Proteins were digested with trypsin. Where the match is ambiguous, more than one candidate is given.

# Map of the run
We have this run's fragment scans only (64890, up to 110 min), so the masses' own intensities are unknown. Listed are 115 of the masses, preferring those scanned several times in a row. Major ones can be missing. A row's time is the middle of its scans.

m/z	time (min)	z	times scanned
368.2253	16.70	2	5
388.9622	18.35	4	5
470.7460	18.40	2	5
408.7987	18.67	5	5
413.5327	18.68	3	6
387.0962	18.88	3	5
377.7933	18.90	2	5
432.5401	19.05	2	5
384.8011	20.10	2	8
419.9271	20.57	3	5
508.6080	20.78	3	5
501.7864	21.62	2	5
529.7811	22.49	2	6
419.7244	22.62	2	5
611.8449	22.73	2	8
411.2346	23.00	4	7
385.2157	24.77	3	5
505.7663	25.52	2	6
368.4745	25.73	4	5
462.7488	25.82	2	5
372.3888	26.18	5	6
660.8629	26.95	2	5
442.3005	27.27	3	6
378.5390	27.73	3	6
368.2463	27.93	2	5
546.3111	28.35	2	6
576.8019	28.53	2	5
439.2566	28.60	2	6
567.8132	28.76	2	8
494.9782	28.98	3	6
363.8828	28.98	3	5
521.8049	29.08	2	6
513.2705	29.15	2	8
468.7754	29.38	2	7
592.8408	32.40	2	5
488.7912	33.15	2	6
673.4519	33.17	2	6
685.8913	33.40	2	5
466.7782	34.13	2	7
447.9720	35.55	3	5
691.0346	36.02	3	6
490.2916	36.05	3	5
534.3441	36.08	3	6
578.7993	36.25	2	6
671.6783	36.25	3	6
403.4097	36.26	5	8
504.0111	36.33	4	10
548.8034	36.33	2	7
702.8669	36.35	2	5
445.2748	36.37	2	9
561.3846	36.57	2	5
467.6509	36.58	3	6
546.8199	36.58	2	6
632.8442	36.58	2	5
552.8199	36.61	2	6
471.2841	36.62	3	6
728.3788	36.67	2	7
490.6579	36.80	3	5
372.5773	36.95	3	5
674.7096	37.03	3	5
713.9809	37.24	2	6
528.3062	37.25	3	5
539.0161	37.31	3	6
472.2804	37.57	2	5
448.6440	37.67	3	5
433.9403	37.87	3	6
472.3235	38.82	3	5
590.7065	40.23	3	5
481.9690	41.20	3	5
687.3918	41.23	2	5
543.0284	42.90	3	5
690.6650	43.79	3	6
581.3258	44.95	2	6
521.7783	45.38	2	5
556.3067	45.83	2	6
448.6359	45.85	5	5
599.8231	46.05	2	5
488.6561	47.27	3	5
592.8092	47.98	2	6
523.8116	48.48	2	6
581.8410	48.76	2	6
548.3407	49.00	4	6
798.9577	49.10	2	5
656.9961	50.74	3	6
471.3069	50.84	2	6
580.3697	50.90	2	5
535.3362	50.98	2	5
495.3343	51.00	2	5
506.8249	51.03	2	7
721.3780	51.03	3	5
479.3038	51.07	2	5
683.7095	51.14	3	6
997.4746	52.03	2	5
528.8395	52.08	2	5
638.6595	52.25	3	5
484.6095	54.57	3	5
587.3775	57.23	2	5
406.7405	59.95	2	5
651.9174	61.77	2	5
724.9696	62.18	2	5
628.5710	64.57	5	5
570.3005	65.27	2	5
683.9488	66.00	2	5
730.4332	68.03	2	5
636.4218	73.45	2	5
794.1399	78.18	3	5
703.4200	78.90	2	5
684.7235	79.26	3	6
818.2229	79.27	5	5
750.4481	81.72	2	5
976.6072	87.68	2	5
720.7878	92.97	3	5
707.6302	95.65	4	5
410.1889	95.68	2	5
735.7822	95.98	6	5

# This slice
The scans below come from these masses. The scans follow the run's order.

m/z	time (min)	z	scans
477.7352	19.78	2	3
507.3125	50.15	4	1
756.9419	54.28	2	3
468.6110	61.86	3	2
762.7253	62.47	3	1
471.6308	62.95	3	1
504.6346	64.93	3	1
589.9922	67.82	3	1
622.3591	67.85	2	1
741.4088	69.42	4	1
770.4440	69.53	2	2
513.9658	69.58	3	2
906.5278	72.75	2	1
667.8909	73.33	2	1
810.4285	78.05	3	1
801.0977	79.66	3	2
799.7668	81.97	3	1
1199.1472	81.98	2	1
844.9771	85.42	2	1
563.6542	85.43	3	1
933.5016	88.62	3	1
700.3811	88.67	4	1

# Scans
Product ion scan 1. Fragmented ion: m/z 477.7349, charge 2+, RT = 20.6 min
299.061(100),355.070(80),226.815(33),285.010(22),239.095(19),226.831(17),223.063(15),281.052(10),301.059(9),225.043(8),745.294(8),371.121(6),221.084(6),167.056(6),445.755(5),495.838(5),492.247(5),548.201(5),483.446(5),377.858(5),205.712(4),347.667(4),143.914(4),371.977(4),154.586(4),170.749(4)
Labelled peaks: -
Best hit: no confident match

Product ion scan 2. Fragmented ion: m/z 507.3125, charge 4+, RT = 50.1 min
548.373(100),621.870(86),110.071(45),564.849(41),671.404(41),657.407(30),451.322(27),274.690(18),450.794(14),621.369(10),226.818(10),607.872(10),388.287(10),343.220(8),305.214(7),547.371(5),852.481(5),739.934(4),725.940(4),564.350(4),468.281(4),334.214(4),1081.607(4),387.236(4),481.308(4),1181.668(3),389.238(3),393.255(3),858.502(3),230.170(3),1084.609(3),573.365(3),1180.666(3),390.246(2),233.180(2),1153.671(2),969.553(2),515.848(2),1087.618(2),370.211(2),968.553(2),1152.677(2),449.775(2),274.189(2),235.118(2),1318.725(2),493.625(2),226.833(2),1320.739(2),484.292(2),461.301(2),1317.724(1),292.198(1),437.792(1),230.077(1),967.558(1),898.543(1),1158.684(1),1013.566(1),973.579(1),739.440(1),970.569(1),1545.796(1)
Labelled peaks:
y1 +K(+304.21) 451.32
y2 +P 548.37
y2 2+ 274.69
y3 2+ +H 343.22
y5 +NV 898.54
y5 2+ 449.78
y6 +D 1013.57
b1 +(+304.21)-Y 468.28
b2 2+ +K(+304.21) 450.79
b4 2+ +LD 564.85
b5 2+ +N 621.87
b6 2+ +V 671.40
b7 2+ +H 739.93
b7 3+ 493.63
int. DN 230.08
int. HP 235.12
Imm-H 110.07
tag ion 305.21
Best hit: (+304.21)-YK(+304.21)LDNVHPK(+304.21)
Est. probability: 0.99
Next best: -

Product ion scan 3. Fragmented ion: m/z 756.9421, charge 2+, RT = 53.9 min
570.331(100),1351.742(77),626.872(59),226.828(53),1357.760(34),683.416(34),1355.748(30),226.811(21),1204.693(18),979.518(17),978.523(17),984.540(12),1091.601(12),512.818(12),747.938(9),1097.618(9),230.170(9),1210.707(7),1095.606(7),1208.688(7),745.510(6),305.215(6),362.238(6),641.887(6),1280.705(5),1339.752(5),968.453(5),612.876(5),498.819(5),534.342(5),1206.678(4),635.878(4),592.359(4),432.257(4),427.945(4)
Labelled peaks: -
Best hit: none found

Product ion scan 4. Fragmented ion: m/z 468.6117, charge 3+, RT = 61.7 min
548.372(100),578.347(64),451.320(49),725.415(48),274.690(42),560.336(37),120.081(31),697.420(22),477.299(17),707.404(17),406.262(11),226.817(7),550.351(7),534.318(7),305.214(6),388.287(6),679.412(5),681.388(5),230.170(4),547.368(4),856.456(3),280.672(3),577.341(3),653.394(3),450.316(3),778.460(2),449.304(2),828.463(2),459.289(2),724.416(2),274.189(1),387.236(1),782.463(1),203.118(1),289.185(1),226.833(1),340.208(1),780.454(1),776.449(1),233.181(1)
Labelled peaks:
y1 +K(+304.21) 451.32
y2 +P 548.37
y2 2+ 274.69
y3 +M 679.41
y3 2+ 340.21
b1 +(+304.21)-T 406.26
b2 +A 477.30
b3 +T 578.35
b4 +F 725.42
b5 +M 856.46
b2-H2O 459.29
b3-H2O 560.34
b4-H2O 707.40
a2 449.30
a3 550.35
a4 697.42
a5 828.46
Imm-F 120.08
tag ion 305.21
Best hit: (+304.21)-TATFMPK(+304.21)
Est. probability: 0.99
Next best: -

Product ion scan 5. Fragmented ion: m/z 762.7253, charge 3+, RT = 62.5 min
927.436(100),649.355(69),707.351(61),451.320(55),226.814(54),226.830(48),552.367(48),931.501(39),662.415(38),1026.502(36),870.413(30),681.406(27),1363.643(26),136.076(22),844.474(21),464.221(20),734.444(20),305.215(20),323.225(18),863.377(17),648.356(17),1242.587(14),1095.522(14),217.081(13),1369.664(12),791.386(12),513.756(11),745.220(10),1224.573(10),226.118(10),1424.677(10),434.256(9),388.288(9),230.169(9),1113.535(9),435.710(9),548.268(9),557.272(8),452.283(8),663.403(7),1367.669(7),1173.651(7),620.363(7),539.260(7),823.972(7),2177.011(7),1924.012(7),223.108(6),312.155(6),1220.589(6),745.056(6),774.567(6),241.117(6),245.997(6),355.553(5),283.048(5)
Labelled peaks:
y1 +K(+304.21) 451.32
y2 +T 552.37
y3 +E 681.41
y4 +Y 844.47
y5 +S 931.50
b1 +(+304.21)-E 434.26
b4 +GTD 707.35
b5 +Y 870.41
b6 +G 927.44
b7 +V 1026.50
b8 +S 1113.54
b9 +E 1242.59
y3-H2O 663.40
b8-H2O 1095.52
b9-H2O 1224.57
b11-H2O 1424.68
int. TD 217.08
Imm-Y 136.08
tag ion 305.22
Best hit: (+304.21)-EGTDYGVSEISYETK(+304.21)
Est. probability: 0.99
Next best: -

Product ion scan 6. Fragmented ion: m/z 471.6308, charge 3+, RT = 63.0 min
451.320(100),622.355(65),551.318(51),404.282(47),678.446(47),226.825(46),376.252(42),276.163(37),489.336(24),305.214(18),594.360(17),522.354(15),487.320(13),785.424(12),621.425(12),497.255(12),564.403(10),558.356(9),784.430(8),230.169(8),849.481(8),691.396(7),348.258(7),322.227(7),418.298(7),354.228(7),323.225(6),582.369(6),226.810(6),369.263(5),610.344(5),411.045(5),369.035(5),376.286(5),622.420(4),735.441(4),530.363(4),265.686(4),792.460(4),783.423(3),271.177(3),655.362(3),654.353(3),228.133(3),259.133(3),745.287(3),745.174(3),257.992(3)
Labelled peaks:
y1 +K(+304.21) 451.32
y2 +L 564.40
y3 +G 621.43
y4 +G 678.45
b1 +(+304.21)-V 404.28
b2 +M(+15.99) 551.32
b3 +A 622.36
b4 +I 735.44
b5 +G 792.46
b6 +G 849.48
b2-CH4SO 487.32
b3-CH4SO 558.36
a1 376.29
a3 594.36
int. IGG 228.13
tag ion 305.21
Best hit: (+304.21)-VM(+15.99)AIGGLK(+304.21)
Est. probability: 0.99
Next best: -

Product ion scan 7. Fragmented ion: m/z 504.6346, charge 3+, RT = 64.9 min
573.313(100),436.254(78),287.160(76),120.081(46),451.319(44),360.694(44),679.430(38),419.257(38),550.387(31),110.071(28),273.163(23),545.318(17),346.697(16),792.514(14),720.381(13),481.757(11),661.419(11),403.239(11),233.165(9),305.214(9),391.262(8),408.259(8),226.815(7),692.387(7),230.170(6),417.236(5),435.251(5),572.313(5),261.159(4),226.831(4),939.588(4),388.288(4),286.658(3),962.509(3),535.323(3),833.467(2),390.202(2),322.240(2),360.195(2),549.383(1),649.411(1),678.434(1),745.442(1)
Labelled peaks:
y1 +K(+304.21) 451.32
y2 +V 550.39
y3 +E 679.43
y4 +I 792.51
y5 +F 939.59
b1 +(+304.21)-M 436.25
b2 +H 573.31
b2 2+ 287.16
b3 +F 720.38
b3 2+ 360.69
b4 +I 833.47
b4 2+ 417.24
b5 +E 962.51
b5 2+ 481.76
y3-H2O 661.42
a1 408.26
a2 545.32
a3 692.39
int. FI-CO 233.17
int. FI 261.16
int. FIE 390.20
Imm-H 110.07
Imm-F 120.08
tag ion 305.21
Best hit: (+304.21)-MHFIEVK(+304.21)
Est. probability: 0.99
Next best: -

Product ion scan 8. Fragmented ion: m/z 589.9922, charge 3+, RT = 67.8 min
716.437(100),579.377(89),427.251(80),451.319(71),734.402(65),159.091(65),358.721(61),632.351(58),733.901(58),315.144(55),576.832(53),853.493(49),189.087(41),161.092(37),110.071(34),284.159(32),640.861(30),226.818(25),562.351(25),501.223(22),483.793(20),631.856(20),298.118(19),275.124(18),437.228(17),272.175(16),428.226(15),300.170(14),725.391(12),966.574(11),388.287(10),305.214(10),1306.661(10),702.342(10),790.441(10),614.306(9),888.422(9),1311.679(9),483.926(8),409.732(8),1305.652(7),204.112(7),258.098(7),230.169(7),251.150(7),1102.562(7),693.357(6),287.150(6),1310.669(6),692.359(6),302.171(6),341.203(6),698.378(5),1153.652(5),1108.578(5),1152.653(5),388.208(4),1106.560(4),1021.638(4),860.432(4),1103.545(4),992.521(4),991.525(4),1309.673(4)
Labelled peaks: -
Best hit: none found

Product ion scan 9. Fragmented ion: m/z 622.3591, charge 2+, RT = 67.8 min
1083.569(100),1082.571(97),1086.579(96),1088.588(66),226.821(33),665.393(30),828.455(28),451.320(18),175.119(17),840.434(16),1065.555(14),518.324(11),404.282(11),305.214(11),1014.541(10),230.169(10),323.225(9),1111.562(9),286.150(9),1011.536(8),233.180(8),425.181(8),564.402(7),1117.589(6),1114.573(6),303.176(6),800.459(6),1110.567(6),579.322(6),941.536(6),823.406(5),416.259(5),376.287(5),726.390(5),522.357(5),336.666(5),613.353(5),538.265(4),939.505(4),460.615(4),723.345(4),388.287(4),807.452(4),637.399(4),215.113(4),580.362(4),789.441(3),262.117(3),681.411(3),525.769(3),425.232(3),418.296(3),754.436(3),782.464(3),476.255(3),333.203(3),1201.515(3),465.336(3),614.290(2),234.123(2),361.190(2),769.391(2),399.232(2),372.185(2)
Labelled peaks:
y1 +R 175.12
y3 +AG 303.18
y4 +L 416.26
y5 +Y 579.32
y6 +F 726.39
y7 +N 840.43
b1 +(+304.21)-V 404.28
b2 +N 518.32
b3 +F 665.39
b4 +Y 828.46
b5 +L 941.54
y2-NH3 215.11
y3-NH3 286.15
y4-NH3 399.23
y7-NH3 823.41
a1 376.29
a3 637.40
a4 800.46
precursor-H2O 2+ 613.35
int. NFY 425.18
int. NFYL 538.27
tag ion 305.21
Best hit: (+304.21)-VNFYLAGR
Est. probability: 0.99
Next best: -

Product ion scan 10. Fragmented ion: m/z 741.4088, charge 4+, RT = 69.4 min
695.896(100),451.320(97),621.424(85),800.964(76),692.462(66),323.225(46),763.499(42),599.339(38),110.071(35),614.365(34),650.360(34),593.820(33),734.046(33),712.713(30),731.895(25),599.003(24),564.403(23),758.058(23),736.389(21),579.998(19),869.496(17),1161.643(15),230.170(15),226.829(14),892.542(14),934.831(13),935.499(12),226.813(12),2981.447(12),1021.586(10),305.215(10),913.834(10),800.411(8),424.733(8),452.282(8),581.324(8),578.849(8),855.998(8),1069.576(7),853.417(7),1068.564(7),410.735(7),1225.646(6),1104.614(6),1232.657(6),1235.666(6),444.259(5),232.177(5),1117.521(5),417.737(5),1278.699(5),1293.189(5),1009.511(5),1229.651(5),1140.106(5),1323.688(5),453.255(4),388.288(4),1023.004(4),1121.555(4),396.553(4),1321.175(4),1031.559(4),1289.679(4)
Labelled peaks: -
Best hit: unknown

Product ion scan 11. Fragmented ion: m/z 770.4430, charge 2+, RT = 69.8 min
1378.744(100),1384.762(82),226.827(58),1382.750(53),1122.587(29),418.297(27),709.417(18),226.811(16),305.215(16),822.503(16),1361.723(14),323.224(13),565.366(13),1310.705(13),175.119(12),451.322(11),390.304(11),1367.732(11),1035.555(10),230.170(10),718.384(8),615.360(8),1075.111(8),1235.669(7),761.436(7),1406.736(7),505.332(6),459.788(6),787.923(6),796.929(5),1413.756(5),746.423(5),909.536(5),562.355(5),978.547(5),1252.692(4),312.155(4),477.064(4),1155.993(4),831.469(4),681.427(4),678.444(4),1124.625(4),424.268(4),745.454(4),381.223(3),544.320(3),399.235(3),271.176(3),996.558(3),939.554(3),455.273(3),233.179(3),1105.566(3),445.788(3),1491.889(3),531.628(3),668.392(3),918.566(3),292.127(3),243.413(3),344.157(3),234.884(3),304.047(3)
Labelled peaks:
y1 +R 175.12
y4 +QQI 544.32
y6 +SS 718.38
y7 +I 831.47
y8 +F 978.55
y9 +G 1035.56
y10 +S 1122.59
b1 +(+304.21)-L 418.30
b2 +S 505.33
b3 +G 562.36
b4 +F 709.42
b5 +I 822.50
b6 +S 909.54
b7 +S 996.56
b8 +Q 1124.63
b9 +Q 1252.69
y2-NH3 271.18
y3-NH3 399.24
y10-NH3 1105.57
b9-NH3 1235.67
a1 390.30
a4 681.43
precursor-H2O 2+ 761.44
int. SGF 292.13
int. SQQ 344.16
tag ion 305.22
Best hit: (+304.21)-LSGFISSQQIR
Est. probability: 0.99
Next best: -

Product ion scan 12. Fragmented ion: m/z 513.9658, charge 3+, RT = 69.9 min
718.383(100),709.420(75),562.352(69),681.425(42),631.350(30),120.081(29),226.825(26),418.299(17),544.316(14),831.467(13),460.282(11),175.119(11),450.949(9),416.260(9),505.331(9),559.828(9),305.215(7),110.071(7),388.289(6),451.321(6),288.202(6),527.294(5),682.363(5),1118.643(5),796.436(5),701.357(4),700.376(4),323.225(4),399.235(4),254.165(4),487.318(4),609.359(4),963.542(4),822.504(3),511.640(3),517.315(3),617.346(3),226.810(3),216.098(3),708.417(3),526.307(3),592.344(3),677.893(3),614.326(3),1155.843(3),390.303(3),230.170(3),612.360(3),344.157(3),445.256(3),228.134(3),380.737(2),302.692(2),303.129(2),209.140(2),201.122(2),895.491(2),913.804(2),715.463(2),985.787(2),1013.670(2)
Same neutral mass as scan 11, at another charge and at about the same time. Recurring here: that scan's b2, b3, b4, b5, y1, y4, y6 and y7.
Labelled peaks:
y1 +R 175.12
y2 +I 288.20
y3 +Q 416.26
y4 +Q 544.32
y5 +S 631.35
y6 +S 718.38
y7 +I 831.47
b1 +(+304.21)-L 418.30
b2 +S 505.33
b3 +G 562.35
b4 +F 709.42
b5 +I 822.50
y3-NH3 399.24
y4-H2O 526.31
y4-NH3 527.29
y5-NH3 614.33
y6-H2O 700.38
y6-NH3 701.36
b2-H2O 487.32
a1 390.30
a4 681.43
int. IS 201.12
int. SQ 216.10
int. SSQ 303.13
int. SQQ 344.16
Imm-F 120.08
tag ion 305.22
Best hit: (+304.21)-LSGFISSQQIR
Est. probability: 0.99
Next best: -

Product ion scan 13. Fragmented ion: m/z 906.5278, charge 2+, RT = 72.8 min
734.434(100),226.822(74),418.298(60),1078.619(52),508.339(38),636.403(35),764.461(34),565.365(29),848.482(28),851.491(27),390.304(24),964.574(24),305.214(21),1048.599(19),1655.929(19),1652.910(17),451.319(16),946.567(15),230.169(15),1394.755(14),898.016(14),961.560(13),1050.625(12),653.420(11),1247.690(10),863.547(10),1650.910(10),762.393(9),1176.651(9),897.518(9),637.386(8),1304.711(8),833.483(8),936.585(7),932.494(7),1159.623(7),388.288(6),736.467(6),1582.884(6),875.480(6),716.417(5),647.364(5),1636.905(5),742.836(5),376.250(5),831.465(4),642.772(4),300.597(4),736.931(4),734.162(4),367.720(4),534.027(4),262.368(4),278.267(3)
Labelled peaks:
y1 +K(+304.21) 451.32
y2 +G 508.34
y3 +E 637.39
y4 +P 734.43
y5 +N 848.48
y6 +L 961.56
y7 +S 1048.60
y8 +Q 1176.65
y9 +A 1247.69
y10 +F 1394.76
b1 +(+304.21)-I 418.30
b2 +F 565.37
b3 +A 636.40
b4 +Q 764.46
b5 +S 851.49
b6 +L 964.57
b7 +N 1078.62
b9 +PE 1304.71
y4-H2O 716.42
y8-NH3 1159.62
b5-H2O 833.48
b6-H2O 946.57
a1 390.30
a4 736.47
a6 936.59
a7 1050.63
precursor-H2O 2+ 897.52
precursor-NH3 2+ 898.02
tag ion 305.21
Best hit: (+304.21)-IFAQSLNPEGK(+304.21)
Est. probability: 0.99
Next best: -

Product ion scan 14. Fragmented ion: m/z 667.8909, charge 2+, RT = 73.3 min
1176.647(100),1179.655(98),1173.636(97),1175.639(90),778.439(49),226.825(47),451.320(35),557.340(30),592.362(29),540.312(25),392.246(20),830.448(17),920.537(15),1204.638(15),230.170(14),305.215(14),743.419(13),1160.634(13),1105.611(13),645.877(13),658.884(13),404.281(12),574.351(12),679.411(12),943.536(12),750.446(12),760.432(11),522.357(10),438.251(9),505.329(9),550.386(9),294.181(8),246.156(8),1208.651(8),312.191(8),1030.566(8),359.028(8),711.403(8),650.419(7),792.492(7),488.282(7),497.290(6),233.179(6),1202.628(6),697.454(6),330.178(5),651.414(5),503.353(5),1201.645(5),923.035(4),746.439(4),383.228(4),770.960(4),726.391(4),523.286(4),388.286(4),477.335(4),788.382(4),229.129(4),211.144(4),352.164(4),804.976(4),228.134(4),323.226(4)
Labelled peaks:
y2 +AR 246.16
y5 +PLT 557.34
y6 +W 743.42
y7 +S 830.45
y8 +I 943.54
b1 +(+304.21)-S 392.25
b2 +I 505.33
b3 +S 592.36
b4 +W 778.44
y2-NH3 229.13
y3-NH3 330.18
y5-NH3 540.31
y6-NH3 726.39
b3-H2O 574.35
b4-H2O 760.43
a2 477.34
a4 750.45
precursor-H2O 2+ 658.88
int. PLT-H2O 294.18
int. PLT 312.19
int. PLTA 383.23
tag ion 305.22
Best hit: (+304.21)-SISWPLTAR
Est. probability: 0.99
Next best: -

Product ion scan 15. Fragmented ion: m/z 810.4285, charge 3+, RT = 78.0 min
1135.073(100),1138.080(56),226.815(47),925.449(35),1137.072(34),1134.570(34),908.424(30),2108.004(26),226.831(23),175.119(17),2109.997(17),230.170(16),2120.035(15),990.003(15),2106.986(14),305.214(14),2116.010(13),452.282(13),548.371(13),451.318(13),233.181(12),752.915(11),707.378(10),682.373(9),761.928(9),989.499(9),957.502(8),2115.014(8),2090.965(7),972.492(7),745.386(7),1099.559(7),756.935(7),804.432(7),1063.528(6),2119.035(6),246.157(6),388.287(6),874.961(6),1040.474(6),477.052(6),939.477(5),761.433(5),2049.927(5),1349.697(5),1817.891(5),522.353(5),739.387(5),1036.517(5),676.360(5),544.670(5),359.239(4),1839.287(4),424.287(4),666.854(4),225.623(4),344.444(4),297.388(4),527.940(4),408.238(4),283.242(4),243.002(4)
Labelled peaks:
y1 +R 175.12
y2 +A 246.16
y3 +L 359.24
y6 +GYQ 707.38
y7 +W(+31.99) 925.45
y8 +D 1040.47
y14 2+ 989.50
b1 +(+304.21)-F 452.28
b3 +TE 682.37
b4 +G 739.39
b6 +AF 957.50
b8 2+ +K(+304.21)D 752.92
y7-NH3 908.42
b6-H2O 939.48
a1 424.29
precursor-H2O 3+ 804.43
tag ion 305.21
y14 2+ iso1 990.00
Best hit: (+304.21)-FTEGAFK(+304.21)DW(+31.99)GYQLAR
Est. probability: 0.90
Next best: -

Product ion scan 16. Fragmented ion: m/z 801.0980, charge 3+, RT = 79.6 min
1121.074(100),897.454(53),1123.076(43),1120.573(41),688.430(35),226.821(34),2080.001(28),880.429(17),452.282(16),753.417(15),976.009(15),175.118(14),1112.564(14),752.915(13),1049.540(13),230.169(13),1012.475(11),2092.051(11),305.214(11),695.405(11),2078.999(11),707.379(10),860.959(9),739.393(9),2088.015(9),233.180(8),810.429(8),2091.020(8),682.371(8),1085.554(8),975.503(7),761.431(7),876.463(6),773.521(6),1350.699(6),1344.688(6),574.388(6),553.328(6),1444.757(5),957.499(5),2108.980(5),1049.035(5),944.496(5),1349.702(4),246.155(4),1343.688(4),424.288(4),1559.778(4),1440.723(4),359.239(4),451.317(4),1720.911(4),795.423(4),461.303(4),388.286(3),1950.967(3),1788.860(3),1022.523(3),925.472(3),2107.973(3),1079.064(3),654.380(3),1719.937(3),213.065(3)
Compared with scan 15, the neutral mass is about 27.99 Da lighter. Shared peaks include that scan's b3, b4, b6, b8 2+, y1, y2, y3 and y6. Shifted by that mass, divided by the ion's charge: that scan's y7 to 897.45, y8 to 1012.48, y14 2+ to 975.50.
Labelled peaks:
y1 +R 175.12
y2 +A 246.16
y3 +L 359.24
y6 +GYQ 707.38
y7 +W(+3.99) 897.45
y8 +D 1012.48
y14 2+ 975.50
b1 +(+304.21)-F 452.28
b2 +T 553.33
b3 +E 682.37
b4 +G 739.39
b5 +A 810.43
b6 +F 957.50
b7 2+ +K(+304.21) 695.41
b8 2+ +D 752.92
b10 2+ +W(+3.99)G 876.46
y7-NH3 880.43
a1 424.29
a3 654.38
precursor-NH3 3+ 795.42
tag ion 305.21
b8 2+ iso1 753.42
y14 2+ iso1 976.01
Best hit: (+304.21)-FTEGAFK(+304.21)DW(+3.99)GYQLAR
Est. probability: 0.90
Next best: -

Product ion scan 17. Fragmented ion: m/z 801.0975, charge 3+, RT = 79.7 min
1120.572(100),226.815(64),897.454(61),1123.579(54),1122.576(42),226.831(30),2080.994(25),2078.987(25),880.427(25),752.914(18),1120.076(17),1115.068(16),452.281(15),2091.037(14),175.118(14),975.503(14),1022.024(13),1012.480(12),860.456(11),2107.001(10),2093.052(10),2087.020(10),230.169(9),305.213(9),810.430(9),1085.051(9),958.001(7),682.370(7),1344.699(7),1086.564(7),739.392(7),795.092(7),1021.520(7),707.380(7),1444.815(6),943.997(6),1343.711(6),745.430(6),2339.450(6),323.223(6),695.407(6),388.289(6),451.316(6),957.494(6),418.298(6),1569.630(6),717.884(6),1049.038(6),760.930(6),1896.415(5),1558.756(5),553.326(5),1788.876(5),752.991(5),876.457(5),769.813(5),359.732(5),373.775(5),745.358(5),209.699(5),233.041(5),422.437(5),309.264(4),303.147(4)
Same precursor as scan 16 and at about the same time. The peaks in common include scan 16's b7 2+, b8 2+, b10 2+, y1, y6, y7, y8 and y14 2+.
Labelled peaks:
y1 +R 175.12
y6 707.38
y7 +W(+3.99) 897.45
y8 +D 1012.48
y12 2+ 860.46
y14 2+ +TE 975.50
b1 +(+304.21)-F 452.28
b2 +T 553.33
b3 +E 682.37
b4 +G 739.39
b5 +A 810.43
b6 +F 957.49
b7 2+ +K(+304.21) 695.41
b8 2+ +D 752.91
b10 2+ +W(+3.99)G 876.46
b11 2+ +Y 958.00
b12 2+ +Q 1022.02
y7-NH3 880.43
precursor-H2O 3+ 795.09
tag ion 305.21
Best hit: (+304.21)-FTEGAFK(+304.21)DW(+3.99)GYQLAR
Est. probability: 0.90
Next best: -

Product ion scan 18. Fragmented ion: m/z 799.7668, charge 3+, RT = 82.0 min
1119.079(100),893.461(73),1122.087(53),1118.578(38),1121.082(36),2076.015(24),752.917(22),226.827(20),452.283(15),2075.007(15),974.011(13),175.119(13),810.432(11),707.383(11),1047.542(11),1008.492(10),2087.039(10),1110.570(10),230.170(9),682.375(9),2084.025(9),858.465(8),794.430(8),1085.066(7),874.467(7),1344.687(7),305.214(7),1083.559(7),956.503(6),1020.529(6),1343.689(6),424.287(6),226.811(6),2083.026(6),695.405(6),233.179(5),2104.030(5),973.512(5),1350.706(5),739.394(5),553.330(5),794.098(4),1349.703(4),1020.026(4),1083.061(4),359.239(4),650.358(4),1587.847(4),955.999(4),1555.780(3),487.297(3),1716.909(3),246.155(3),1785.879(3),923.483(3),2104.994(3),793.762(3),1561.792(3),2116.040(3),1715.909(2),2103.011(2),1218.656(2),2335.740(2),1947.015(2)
Compared with scan 17, the neutral mass is about 3.99 Da lighter. The peaks in common include scan 17's b2, b3, b4, b5, b7 2+, b8 2+, y1 and y6. Shifted by that mass, divided by the ion's charge: scan 17's b10 2+ to 874.47, b11 2+ to 956.00, b12 2+ to 1020.03, y7 to 893.46, y8 to 1008.49.
Labelled peaks:
y1 +R 175.12
y2 +A 246.16
y3 +L 359.24
y4 +Q 487.30
y5 +Y 650.36
y6 +G 707.38
y7 +W 893.46
y8 +D 1008.49
y10 +FK(+304.21) 1587.85
y10 2+ 794.43
y12 +GA 1715.91
y12 2+ 858.47
y14 2+ +TE 973.51
b1 +(+304.21)-F 452.28
b2 +T 553.33
b3 +E 682.38
b4 +G 739.39
b5 +A 810.43
b7 2+ +FK(+304.21) 695.41
b8 2+ +D 752.92
b10 2+ +WG 874.47
b11 2+ +Y 956.00
b12 2+ +Q 1020.03
a1 424.29
precursor-H2O 3+ 793.76
precursor-NH3 3+ 794.10
tag ion 305.21
b11 2+ iso1 956.50
b12 2+ iso1 1020.53
y12 iso1 1716.91
Best hit: (+304.21)-FTEGAFK(+304.21)DWGYQLAR
Est. probability: 0.99
Next best: -

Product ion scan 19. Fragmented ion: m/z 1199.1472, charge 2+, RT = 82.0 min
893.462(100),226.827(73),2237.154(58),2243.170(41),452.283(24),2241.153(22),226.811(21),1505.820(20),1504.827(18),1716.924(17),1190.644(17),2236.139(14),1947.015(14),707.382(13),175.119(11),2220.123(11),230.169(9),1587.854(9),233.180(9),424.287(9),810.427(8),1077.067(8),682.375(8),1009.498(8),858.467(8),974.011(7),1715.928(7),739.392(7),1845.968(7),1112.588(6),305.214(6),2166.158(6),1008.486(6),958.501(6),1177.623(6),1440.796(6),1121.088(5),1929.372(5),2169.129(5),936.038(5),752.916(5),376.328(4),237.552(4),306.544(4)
The same neutral mass as scan 18, at another charge and at about the same time. The peaks in common include scan 18's b8 2+, y1, y6, y7, y8, y10, y12 and y12 2+.
Labelled peaks:
y1 +R 175.12
y6 707.38
y7 +W 893.46
y8 +D 1008.49
y9 +K(+304.21) 1440.80
y10 +F 1587.85
y12 +GA 1715.93
y12 2+ 858.47
b1 +(+304.21)-F 452.28
b3 +TE 682.38
b4 +G 739.39
b5 +A 810.43
b8 +FK(+304.21)D 1504.83
b8 2+ 752.92
a1 424.29
precursor-NH3 2+ 1190.64
tag ion 305.21
b8 iso1 1505.82
Best hit: (+304.21)-FTEGAFK(+304.21)DWGYQLAR
Est. probability: 0.99
Next best: -

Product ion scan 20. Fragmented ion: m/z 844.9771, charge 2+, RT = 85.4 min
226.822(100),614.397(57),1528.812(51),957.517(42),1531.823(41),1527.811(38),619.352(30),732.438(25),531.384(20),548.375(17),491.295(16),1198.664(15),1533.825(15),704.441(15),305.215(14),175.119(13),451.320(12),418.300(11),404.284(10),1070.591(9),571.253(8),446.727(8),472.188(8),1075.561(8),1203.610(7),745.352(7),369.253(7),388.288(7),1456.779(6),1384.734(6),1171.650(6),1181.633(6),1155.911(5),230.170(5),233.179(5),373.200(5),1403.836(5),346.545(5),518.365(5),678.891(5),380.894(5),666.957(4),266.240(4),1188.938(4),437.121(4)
Labelled peaks:
y1 +R 175.12
y6 614.40
y9 +PMD 957.52
y10 +I 1070.59
y11 +Q 1198.66
b1 +(+304.21)-W 491.30
b2 +Q 619.35
b3 +I 732.44
b6 +PMD 1075.56
b8 +AG 1203.61
y11-NH3 1181.63
b10-NH3 1384.73
a3 704.44
int. PMDAG 472.19
int. PMDAGV 571.25
tag ion 305.22
Best hit: (+304.21)-WQIPMDAGVVLR
Est. probability: 0.99
Next best: -

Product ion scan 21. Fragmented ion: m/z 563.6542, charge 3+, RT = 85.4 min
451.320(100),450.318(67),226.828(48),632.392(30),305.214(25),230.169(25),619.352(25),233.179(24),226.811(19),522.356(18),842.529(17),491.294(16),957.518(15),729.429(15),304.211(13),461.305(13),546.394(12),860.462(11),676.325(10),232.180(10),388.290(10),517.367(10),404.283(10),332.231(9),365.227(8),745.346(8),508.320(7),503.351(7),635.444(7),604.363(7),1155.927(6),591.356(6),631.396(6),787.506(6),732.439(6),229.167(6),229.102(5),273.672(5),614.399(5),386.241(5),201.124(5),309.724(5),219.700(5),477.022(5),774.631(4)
The same neutral mass as scan 20, in a different charge state and at about the same time. The peaks in common include scan 20's b1, b2, b3, y6 and y9.
Labelled peaks:
y6 614.40
y7 +D 729.43
y8 +M 860.46
y9 +P 957.52
b1 +(+304.21)-W 491.29
b2 +Q 619.35
b3 +I 732.44
a2 591.36
tag ion 305.21
Best hit: (+304.21)-WQIPMDAGVVLR
Est. probability: 0.90
Next best: -

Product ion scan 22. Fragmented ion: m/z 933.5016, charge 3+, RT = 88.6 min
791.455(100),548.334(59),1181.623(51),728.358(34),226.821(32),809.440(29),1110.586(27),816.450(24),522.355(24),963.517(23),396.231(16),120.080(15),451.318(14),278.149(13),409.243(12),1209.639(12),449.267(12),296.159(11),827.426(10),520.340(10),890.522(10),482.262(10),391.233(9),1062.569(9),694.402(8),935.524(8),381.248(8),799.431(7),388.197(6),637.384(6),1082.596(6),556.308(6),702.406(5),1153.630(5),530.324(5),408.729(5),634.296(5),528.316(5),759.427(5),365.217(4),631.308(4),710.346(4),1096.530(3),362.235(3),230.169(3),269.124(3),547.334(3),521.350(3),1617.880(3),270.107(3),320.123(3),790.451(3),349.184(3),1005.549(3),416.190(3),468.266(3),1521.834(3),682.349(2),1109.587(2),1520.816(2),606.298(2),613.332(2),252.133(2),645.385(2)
Labelled peaks:
y1 +K(+304.21) 451.32
y2 +A 522.36
y3 +D 637.38
y4 +G 694.40
y5 +P 791.46
y5 2+ 396.23
y6 +V 890.52
y7 +D 1005.55
y8 +G 1062.57
y9 +F 1209.64
y12 +PTI 1520.82
y13 +P 1617.88
y13 2+ 809.44
b1 +(+304.21)-G 362.24
b2 +S 449.27
b3 +V 548.33
b4 +P 645.39
b5 +G 702.41
b6 +G 759.43
b7 +G 816.45
b8 +F 963.52
b9 +F 1110.59
b10 +A 1181.62
b3-H2O 530.32
a3 520.34
a8 935.52
a9 1082.60
a10 1153.63
int. PGGG 269.12
int. PGD 270.11
int. PPT-H2O 278.15
int. PPT 296.16
int. FGD 320.12
int. PPTI 409.24
int. PGGGF 416.19
int. PPTIF 556.31
int. PPTIFG 613.33
int. PTIFGD 631.31
Imm-F 120.08
Best hit: (+304.21)-GSVPGGGFFAPPTIFGDVPGDAK(+304.21)
Est. probability: 0.99
Next best: -

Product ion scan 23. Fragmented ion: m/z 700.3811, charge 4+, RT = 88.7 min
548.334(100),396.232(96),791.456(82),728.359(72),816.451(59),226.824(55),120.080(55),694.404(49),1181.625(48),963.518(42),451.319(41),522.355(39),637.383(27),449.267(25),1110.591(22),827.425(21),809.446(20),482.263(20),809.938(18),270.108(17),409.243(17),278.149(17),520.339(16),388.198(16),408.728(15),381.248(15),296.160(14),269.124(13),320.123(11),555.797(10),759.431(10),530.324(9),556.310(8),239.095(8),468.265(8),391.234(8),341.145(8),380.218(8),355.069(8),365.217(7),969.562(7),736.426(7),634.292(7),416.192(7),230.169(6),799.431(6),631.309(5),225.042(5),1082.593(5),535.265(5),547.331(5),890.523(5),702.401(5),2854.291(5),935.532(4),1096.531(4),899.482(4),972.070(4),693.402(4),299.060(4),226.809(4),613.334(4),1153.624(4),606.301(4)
The same neutral mass as scan 22, at another charge and at about the same time. Recurring here: that scan's y1, y2, y3, y4, y5, y5 2+, y6 and y13 2+.
Labelled peaks:
y1 +K(+304.21) 451.32
y2 +A 522.36
y3 +D 637.38
y4 +G 694.40
y5 +P 791.46
y5 2+ 396.23
y6 +V 890.52
y13 2+ 809.45
b2 +(+304.21)-GS 449.27
b3 +V 548.33
b6 +PGG 759.43
b7 +G 816.45
b8 +F 963.52
b9 +F 1110.59
b10 +A 1181.63
b3-H2O 530.32
a3 520.34
a9 1082.59
a10 1153.62
int. PGGG 269.12
int. PGD 270.11
int. PPT-H2O 278.15
int. PPT 296.16
int. FGD 320.12
int. PGDA 341.15
int. PPTI 409.24
int. PGGGF 416.19
int. PPTIF 556.31
int. PPTIFG 613.33
int. PTIFGD 631.31
Imm-F 120.08
Best hit: (+304.21)-GSVPGGGFFAPPTIFGDVPGDAK(+304.21)
Est. probability: 0.99
Next best: -

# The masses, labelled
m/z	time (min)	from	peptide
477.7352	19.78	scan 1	unassigned
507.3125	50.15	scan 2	(+304.21)-YK(+304.21)LDNVHPK(+304.21)
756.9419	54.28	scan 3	unassigned
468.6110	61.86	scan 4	(+304.21)-TATFMPK(+304.21)
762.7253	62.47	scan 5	(+304.21)-EGTDYGVSEISYETK(+304.21)
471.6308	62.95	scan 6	(+304.21)-VM(+15.99)AIGGLK(+304.21)
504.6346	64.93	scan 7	(+304.21)-MHFIEVK(+304.21)
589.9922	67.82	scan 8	unassigned
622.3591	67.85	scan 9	(+304.21)-VNFYLAGR
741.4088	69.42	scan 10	unassigned
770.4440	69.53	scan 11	(+304.21)-LSGFISSQQIR
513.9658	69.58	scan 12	(+304.21)-LSGFISSQQIR
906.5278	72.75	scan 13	(+304.21)-IFAQSLNPEGK(+304.21)
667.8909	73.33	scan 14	(+304.21)-SISWPLTAR
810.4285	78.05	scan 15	(+304.21)-FTEGAFK(+304.21)DW(+31.99)GYQLAR
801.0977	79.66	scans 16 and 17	(+304.21)-FTEGAFK(+304.21)DW(+3.99)GYQLAR
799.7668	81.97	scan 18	(+304.21)-FTEGAFK(+304.21)DWGYQLAR
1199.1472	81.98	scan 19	(+304.21)-FTEGAFK(+304.21)DWGYQLAR
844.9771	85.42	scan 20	(+304.21)-WQIPMDAGVVLR
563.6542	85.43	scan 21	(+304.21)-WQIPMDAGVVLR
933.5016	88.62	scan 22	(+304.21)-GSVPGGGFFAPPTIFGDVPGDAK(+304.21)
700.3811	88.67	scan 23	(+304.21)-GSVPGGGFFAPPTIFGDVPGDAK(+304.21)